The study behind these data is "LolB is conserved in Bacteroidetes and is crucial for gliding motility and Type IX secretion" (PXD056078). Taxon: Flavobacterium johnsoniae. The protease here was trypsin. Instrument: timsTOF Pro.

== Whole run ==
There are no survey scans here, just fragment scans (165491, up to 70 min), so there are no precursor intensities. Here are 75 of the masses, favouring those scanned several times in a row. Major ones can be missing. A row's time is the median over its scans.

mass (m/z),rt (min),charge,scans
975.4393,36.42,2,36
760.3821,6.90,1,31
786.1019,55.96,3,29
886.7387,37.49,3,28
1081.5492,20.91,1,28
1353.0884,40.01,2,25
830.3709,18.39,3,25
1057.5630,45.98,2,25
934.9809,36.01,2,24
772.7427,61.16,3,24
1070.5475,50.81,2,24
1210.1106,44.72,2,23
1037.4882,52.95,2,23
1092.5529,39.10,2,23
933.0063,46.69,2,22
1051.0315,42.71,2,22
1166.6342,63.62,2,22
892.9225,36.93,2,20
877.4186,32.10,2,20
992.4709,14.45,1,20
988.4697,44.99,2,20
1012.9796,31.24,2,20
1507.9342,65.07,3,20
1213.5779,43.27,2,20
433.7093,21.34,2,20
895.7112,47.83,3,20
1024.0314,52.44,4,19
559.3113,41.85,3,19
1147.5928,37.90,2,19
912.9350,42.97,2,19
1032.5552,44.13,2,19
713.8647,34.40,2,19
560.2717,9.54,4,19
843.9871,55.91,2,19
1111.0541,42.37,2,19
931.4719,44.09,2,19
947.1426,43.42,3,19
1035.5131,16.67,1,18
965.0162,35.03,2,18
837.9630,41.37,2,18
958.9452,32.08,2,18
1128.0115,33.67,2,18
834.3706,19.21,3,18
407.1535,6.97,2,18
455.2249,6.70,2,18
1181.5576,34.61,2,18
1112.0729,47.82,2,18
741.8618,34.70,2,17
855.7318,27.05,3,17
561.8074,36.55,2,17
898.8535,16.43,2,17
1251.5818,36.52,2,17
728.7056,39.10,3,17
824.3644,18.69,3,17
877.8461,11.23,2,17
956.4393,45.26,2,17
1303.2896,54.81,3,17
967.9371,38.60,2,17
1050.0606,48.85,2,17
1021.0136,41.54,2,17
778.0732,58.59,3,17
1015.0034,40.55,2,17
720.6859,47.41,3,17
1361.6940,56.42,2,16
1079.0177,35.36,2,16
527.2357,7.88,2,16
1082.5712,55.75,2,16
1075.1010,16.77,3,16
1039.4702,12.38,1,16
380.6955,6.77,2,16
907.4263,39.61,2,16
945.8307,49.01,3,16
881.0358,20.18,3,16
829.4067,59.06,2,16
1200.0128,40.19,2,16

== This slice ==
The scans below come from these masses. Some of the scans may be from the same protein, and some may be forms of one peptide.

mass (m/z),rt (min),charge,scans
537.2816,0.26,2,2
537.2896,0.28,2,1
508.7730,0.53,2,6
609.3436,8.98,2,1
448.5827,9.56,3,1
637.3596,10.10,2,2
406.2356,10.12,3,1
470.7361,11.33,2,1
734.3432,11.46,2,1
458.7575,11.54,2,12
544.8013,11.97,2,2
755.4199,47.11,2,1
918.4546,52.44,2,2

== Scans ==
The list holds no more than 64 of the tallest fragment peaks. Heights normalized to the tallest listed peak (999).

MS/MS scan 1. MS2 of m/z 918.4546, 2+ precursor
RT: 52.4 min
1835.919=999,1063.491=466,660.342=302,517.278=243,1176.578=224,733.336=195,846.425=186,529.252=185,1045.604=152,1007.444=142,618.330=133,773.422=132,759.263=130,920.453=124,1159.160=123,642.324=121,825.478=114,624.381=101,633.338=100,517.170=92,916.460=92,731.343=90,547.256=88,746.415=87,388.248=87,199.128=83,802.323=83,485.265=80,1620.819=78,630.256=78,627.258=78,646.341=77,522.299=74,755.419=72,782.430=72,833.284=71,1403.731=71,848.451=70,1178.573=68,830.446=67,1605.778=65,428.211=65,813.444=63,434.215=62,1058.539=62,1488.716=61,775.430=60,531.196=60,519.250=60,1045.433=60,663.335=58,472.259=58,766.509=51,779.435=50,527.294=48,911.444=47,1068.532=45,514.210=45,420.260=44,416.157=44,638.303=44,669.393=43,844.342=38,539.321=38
Shortlist:
1. STLMNLLGC[Carbamidomethyl]LDTPTSGR (99%)
Marked peaks: 517.278 [y5], 618.330 [y6 +T], 733.336 [y7 +D], 846.425 [y8 +L], 1063.491 [y10 +GC[Carbamidomethyl]], 1176.578 [y11 +L], 547.256 [b5], 660.342 [b6 +L], 773.422 [b7 +L], 830.446 [b8 +G], 529.252 [b5-18], 642.324 [b6-18], 755.419 [b7-18], 472.259 [LMNL internal]

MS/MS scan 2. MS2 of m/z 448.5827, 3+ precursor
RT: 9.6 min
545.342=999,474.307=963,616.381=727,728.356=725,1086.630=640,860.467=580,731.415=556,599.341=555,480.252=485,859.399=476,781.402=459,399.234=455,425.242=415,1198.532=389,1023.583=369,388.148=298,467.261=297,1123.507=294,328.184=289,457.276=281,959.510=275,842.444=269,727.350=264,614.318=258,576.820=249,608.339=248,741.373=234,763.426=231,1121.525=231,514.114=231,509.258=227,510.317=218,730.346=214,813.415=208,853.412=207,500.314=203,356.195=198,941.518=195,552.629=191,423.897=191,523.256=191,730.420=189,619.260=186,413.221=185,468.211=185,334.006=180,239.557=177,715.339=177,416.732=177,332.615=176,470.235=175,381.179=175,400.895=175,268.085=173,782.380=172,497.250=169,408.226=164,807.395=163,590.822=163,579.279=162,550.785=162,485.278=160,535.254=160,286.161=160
Shortlist:
1. GAEKVENAAK[Carbamidomethyl]AAK (60%)
2. GAEKVENAAKAAK[Carbamidomethyl] (10%)
Marked peaks for the first candidate: 474.307 [y4], 545.342 [y5 +A], 616.381 [y6 +A], 730.420 [y7 +N], 1086.630 [y10 +KVE], 608.339 [y11(2+) +E], 485.278 [b5], 614.318 [b6 +E], 728.356 [b7 +N], 457.276 [y4-17], 842.444 [y8-17], 941.518 [y9-17], 467.261 [b5-18], 782.380 [b8-17], 853.412 [b9-17], 399.234 [AAK[Carbamidomethyl]A internal]

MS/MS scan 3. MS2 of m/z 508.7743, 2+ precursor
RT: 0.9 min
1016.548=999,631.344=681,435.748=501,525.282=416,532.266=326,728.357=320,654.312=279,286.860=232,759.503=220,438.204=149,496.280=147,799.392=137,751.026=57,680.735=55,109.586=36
Shortlist:
1. GAEKVENAAK (90%)
Marked peaks: 532.266 [y5], 631.344 [y6 +V], 728.357 [b7], 799.392 [b8 +A]

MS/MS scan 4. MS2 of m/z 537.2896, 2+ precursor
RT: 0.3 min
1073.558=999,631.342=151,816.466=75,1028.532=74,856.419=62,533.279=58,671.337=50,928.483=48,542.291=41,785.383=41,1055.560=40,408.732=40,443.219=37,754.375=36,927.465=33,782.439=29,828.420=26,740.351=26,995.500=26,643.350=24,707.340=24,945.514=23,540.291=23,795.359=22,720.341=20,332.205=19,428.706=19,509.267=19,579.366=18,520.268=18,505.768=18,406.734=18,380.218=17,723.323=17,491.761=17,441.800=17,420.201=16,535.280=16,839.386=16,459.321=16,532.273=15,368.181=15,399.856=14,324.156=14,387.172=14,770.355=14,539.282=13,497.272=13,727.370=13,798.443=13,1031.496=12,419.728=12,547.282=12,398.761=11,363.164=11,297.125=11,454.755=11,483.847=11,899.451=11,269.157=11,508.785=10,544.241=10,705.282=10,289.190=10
Shortlist:
1. GAEK[Carbamidomethyl]VENAAK (40%)
Marked peaks: 289.190 [y3 +AAK], 532.273 [y5 +EN], 631.342 [y6 +V], 816.466 [y7 +K[Carbamidomethyl]], 408.732 [y7(2+)], 945.514 [y8 +E], 443.219 [b4], 542.291 [b5 +V], 671.337 [b6 +E], 785.383 [b7 +N], 856.419 [b8 +A], 428.706 [b8(2+)], 927.465 [b9 +A], 798.443 [y7-18], 928.483 [y8-17], 839.386 [b8-17], 420.201 [b8-17(2+)], 828.420 [a8], 1073.558 [parent]

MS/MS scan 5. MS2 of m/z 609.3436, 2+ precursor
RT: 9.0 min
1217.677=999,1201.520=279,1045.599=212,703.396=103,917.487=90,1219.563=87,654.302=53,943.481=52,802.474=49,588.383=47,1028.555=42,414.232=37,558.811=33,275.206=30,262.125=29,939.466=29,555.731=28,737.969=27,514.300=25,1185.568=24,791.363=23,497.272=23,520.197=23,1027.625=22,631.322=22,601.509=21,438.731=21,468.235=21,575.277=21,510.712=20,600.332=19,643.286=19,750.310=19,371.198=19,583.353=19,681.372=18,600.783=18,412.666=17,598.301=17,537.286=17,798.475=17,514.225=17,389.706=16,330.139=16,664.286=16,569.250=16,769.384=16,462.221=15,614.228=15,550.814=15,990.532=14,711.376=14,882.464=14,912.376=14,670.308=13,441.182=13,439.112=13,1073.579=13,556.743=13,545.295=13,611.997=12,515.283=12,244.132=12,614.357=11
Shortlist:
1. TAKDVN[Deamidated]EALKK (98%)
Marked peaks: 275.206 [y2 +KK], 588.383 [y5 +EAL], 703.396 [y6 +N[Deamidated]], 802.474 [y7 +V], 917.487 [y8 +D], 1045.599 [y9 +K], 558.811 [y10(2+) +A], 515.283 [b5], 943.481 [b9], 1028.555 [y9-17], 514.300 [y9-18(2+)], 497.272 [b5-18], 600.332 [parent-18(2+)], 1217.677 [parent], 414.232 [AKDV internal]

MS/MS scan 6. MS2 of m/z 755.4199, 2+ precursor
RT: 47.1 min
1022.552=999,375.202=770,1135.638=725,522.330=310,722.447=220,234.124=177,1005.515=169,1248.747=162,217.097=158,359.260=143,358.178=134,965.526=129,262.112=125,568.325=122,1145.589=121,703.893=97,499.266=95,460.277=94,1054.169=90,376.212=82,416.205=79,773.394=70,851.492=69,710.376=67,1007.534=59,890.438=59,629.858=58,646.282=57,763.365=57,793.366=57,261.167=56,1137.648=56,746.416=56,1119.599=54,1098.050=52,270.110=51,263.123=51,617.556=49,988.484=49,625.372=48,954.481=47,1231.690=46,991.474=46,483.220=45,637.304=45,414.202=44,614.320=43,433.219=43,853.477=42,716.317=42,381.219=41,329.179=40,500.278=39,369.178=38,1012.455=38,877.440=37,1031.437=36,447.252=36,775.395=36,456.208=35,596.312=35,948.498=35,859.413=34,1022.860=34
Shortlist:
1. NFILGNETVYVLK (99%)
Marked peaks: 359.260 [y3 +VLK], 522.330 [y4 +Y], 722.447 [y6 +TV], 851.492 [y7 +E], 965.526 [y8 +N], 1022.552 [y9 +G], 1135.638 [y10 +L], 568.325 [y10(2+)], 375.202 [b3 +NFI], 948.498 [y8-17], 1005.515 [y9-17], 1231.690 [y11-17], 358.178 [b3-17], 234.124 [a2], 746.416 [parent-18(2+)], 414.202 [LGNE internal]

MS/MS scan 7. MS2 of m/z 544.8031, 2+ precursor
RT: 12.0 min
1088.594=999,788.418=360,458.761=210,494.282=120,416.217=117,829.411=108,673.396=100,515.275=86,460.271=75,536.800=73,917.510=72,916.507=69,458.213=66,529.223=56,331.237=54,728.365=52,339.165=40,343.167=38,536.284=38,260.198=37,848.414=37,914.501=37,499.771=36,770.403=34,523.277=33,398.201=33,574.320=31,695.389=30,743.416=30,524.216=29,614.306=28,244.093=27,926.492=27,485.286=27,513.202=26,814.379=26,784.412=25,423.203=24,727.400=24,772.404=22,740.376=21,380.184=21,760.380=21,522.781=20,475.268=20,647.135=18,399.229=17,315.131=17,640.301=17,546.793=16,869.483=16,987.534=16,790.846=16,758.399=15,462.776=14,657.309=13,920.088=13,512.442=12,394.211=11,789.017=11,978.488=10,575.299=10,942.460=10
Compared with scan 5, the neutral mass is about 129.08 Da lighter. Shared peaks include scan 5's b5. Moved by the same mass, divided by the ion's charge: scan 5's y6 to 574.320 (y5 here), y7 to 673.396 (y6 here), y8 to 788.418 (y7 here), y9 to 916.507 (y8 here), y10(2+) to 494.282 (y9(2+) here).
Shortlist:
1. TAKDVNEALK (99%)
Marked peaks: 260.198 [y2 +LK], 331.237 [y3 +A], 460.271 [y4 +E], 574.320 [y5 +N], 673.396 [y6 +V], 788.418 [y7 +D], 916.507 [y8 +K], 458.761 [y8(2+)], 987.534 [y9 +A], 494.282 [y9(2+)], 416.217 [b4], 515.275 [b5 +V], 829.411 [b8 +NEA], 770.403 [y7-18], 398.201 [b4-18], 536.284 [parent-17(2+)], 1088.594 [parent], 244.093 [NE internal], 315.131 [NEA internal], 917.510 [y8 iso1]

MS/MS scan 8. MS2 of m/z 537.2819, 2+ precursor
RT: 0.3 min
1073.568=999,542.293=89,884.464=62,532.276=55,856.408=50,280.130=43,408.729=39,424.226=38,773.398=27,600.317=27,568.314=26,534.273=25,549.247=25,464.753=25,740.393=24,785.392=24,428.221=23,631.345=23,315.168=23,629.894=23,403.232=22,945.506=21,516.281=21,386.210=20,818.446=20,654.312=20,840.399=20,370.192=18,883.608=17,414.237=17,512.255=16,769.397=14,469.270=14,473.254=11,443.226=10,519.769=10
Against scan 3, the neutral mass is about 57.02 Da heavier. Recurring here: that scan's y5 and y6. Shifted by that mass: that scan's b8 to 856.408.
Shortlist:
1. GAEK[Carbamidomethyl]VENAAK (75%)
Marked peaks: 403.232 [y4], 532.276 [y5 +E], 631.345 [y6 +V], 408.729 [y7(2+) +K[Carbamidomethyl]], 945.506 [y8 +E], 473.254 [y8(2+)], 443.226 [b4], 542.293 [b5 +V], 785.392 [b7 +EN], 856.408 [b8 +A], 386.210 [y4-17], 654.312 [b6-17], 1073.568 [parent]

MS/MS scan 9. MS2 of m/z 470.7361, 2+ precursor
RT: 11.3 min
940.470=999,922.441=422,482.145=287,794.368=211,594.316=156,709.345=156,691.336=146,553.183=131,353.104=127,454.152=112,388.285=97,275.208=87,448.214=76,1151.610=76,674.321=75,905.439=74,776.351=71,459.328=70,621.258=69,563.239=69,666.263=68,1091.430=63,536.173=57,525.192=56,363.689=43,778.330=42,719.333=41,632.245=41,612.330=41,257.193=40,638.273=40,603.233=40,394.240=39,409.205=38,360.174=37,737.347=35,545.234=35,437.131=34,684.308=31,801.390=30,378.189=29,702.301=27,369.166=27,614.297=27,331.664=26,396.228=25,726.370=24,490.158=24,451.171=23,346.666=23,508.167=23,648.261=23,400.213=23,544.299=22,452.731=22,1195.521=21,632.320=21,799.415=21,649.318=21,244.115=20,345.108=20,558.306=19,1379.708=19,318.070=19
Shortlist:
1. DVNEALKK with an aluminium ion in place of three protons (+23.958 Da) (unlocalised) (90%)
Marked peaks: 275.208 [y2 +KK], 388.285 [y3 +L], 459.328 [y4 +A], 612.330 [y5 +E[Cation:Al]], 726.370 [y6 +N], 363.689 [y6(2+)], 482.145 [b4], 553.183 [b5 +A], 666.263 [b6 +L], 794.368 [b7 +K], 594.316 [y5-18], 709.345 [y6-17], 648.261 [b6-18], 776.351 [b7-18], 454.152 [a4], 638.273 [a6], 940.470 [parent]

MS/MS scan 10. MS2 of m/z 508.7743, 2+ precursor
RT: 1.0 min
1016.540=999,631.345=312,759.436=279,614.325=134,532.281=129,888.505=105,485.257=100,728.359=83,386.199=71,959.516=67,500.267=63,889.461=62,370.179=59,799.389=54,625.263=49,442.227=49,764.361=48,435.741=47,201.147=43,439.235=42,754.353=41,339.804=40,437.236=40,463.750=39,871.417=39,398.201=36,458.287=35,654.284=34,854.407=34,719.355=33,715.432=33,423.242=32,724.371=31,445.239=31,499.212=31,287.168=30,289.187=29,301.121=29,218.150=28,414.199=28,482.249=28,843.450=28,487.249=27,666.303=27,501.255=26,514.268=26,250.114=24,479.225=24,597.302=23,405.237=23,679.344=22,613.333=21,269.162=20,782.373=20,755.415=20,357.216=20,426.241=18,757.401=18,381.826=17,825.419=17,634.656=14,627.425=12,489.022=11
The same precursor as scan 3 and at about the same time. The peaks in common include that scan's b7, b8 and y6.
Shortlist:
1. GAEKVENAAK (99%)
Marked peaks: 218.150 [y2 +AK], 289.187 [y3 +A], 532.281 [y5 +EN], 631.345 [y6 +V], 759.436 [y7 +K], 959.516 [y9 +AE], 386.199 [b4], 614.325 [b6 +VE], 728.359 [b7 +N], 799.389 [b8 +A], 514.268 [y5-18], 613.333 [y6-18], 435.741 [y8-18(2+)], 782.373 [b8-17], 500.267 [parent-17(2+)], 1016.540 [parent], 357.216 [EKV internal], 414.199 [VENA internal]

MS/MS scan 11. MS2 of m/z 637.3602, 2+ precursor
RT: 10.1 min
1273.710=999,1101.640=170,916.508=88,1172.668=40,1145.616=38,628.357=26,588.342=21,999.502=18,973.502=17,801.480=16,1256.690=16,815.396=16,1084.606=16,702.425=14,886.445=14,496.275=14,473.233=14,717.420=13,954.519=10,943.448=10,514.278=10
Shortlist:
1. TAK[Carbamidomethyl]DVNEALKK (90%)
Marked peaks: 702.425 [y6], 801.480 [y7 +V], 916.508 [y8 +D], 1101.640 [y9 +K[Carbamidomethyl]], 1172.668 [y10 +A], 473.233 [b4], 815.396 [b7 +VNE], 999.502 [b9 +AL], 1084.606 [y9-17], 628.357 [parent-18(2+)], 1273.710 [parent]

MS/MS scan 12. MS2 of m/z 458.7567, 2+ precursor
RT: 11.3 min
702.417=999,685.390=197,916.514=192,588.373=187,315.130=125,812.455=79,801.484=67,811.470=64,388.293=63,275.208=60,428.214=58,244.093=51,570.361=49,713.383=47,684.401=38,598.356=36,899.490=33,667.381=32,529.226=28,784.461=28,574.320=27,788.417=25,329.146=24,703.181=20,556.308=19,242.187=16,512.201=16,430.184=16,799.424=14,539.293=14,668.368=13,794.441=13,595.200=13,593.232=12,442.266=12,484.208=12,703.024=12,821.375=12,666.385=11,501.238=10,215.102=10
Relative to scan 9, this peptide measures about 23.96 Da lighter. Recurring here: that scan's y2 and y3. Shifted by that mass: that scan's b5 to 529.226, y5 to 588.373, y6 to 702.417.
Shortlist:
1. DVNEALKK (99%)
Marked peaks: 275.208 [y2 +KK], 388.293 [y3 +L], 588.373 [y5 +EA], 702.417 [y6 +N], 801.484 [y7 +V], 215.102 [b2 +DV], 329.146 [b3 +N], 529.226 [b5 +EA], 570.361 [y5-18], 684.401 [y6-18], 685.390 [y6-17], 784.461 [y7-17], 512.201 [b5-17], 916.514 [parent], 242.187 [LK internal], 244.093 [NE internal], 315.130 [NEA internal], 428.214 [NEAL internal], 442.266 [EALK internal]

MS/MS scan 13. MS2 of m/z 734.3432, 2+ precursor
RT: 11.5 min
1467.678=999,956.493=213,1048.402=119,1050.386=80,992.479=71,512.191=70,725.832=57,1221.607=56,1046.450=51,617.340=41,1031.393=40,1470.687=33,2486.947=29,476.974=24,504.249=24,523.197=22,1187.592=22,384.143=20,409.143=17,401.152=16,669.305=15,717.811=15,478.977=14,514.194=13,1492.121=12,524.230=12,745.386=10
Shortlist:
1. MDHQPNQLSGGQR (90%)
Marked peaks: 504.249 [y5], 617.340 [y6 +L], 745.386 [y7 +Q], 956.493 [y9 +PN], 1221.607 [y11 +HQ], 512.191 [b4], 725.832 [parent-17(2+)], 1467.678 [parent]

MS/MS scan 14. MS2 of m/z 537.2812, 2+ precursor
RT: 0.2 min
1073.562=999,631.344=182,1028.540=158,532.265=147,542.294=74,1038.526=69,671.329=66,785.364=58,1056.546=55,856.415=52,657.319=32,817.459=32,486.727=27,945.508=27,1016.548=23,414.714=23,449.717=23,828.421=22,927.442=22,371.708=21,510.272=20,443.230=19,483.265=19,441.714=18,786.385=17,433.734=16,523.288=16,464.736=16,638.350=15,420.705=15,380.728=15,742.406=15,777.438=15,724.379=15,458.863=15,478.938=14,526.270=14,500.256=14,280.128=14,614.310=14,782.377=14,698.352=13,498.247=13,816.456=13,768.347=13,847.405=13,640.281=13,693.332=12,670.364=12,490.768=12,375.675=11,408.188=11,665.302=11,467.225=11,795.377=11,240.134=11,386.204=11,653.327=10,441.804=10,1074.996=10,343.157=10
Relative to scan 3, the neutral mass is about 57.01 Da heavier. Recurring here: that scan's y5 and y6. Moved by the same mass: that scan's b7 to 785.364, b8 to 856.415.
Shortlist:
1. GAEK[Carbamidomethyl]VENAAK (75%)
Marked peaks: 532.265 [y5], 631.344 [y6 +V], 816.456 [y7 +K[Carbamidomethyl]], 945.508 [y8 +E], 1016.548 [y9 +A], 443.230 [b4], 542.294 [b5 +V], 671.329 [b6 +E], 785.364 [b7 +N], 856.415 [b8 +A], 927.442 [b9 +A], 386.204 [y4-17], 614.310 [y6-17], 464.736 [y8-17(2+)], 500.256 [y9-17(2+)], 653.327 [b6-18], 768.347 [b7-17], 828.421 [a8], 1073.562 [parent]

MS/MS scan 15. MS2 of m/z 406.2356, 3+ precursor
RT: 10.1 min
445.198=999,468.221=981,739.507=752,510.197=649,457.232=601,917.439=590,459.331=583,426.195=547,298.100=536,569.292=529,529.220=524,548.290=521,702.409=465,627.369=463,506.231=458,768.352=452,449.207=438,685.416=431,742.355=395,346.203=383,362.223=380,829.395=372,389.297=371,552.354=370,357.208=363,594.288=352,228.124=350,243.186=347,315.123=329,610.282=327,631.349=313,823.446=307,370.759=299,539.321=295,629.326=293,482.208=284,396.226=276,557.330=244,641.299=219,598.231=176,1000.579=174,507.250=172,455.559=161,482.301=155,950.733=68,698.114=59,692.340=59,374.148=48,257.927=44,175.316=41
Against scan 7, this peptide measures about 128.09 Da heavier. Shared peaks include scan 7's b8. Moved by the same mass: scan 7's y3 to 459.331 (y4 here), y5 to 702.409 (y6 here).
Shortlist:
1. TAKDVNEALKK (90%)
Marked peaks: 459.331 [y4], 702.409 [y6 +NE], 629.326 [b6], 829.395 [b8 +EA]

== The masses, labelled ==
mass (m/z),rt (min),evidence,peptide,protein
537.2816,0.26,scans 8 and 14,GAEK[Carbamidomethyl]VENAAK (uncertain),"Late embryogenesis abundant protein (A0A1M6RQP1), if the peptide is right"
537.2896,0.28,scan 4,GAEK[Carbamidomethyl]VENAAK (only a guess),"Late embryogenesis abundant protein (A0A1M6RQP1), if the peptide is right"
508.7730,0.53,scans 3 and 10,GAEKVENAAK,Late embryogenesis abundant protein (A0A1M6RQP1)
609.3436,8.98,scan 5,TAKDVN[Deamidated]EALKK,Late embryogenesis abundant protein (A0A1M6RQP1)
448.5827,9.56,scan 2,GAEKVENAAK[Carbamidomethyl]AAK (uncertain),"Late embryogenesis abundant protein (A0A1M6RQP1), if the peptide is right"
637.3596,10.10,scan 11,TAK[Carbamidomethyl]DVNEALKK,Late embryogenesis abundant protein (A0A1M6RQP1)
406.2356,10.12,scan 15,TAKDVNEALKK,Late embryogenesis abundant protein (A0A1M6RQP1)
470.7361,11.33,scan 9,"DVNEALKK plus an aluminium ion in place of three protons (+23.958 Da), site not determined",Late embryogenesis abundant protein (A0A1M6RQP1)
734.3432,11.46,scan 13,MDHQPNQLSGGQR,Putative ABC transport system ATP-binding protein (A0A1M5JL61)
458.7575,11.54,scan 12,DVNEALKK,Late embryogenesis abundant protein (A0A1M6RQP1)
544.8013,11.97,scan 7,TAKDVNEALK,Late embryogenesis abundant protein (A0A1M6RQP1)
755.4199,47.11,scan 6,NFILGNETVYVLK,Putative ABC transport system ATP-binding protein (A0A1M5JL61)
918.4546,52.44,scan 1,STLMNLLGC[Carbamidomethyl]LDTPTSGR,Putative ABC transport system ATP-binding protein (A0A1M5JL61)

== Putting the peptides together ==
- Scans 1, 6 and 13: 3 peptides of Putative ABC transport system ATP-binding protein (SAMN05444388_102582, A0A1M5JL61). These scans cover residues 14-26, 49-65 and 139-151 of its 230 residues.
- Scans 3, 5, 7, 9, 10, 11, 12 and 15: 4 peptides of Late embryogenesis abundant protein (SAMN05444388_101126, A0A1M6RQP1). These scans cover residues 104-113 and 122-132 of its 132 residues. Scans 2, 4, 8 and 14 may belong here too.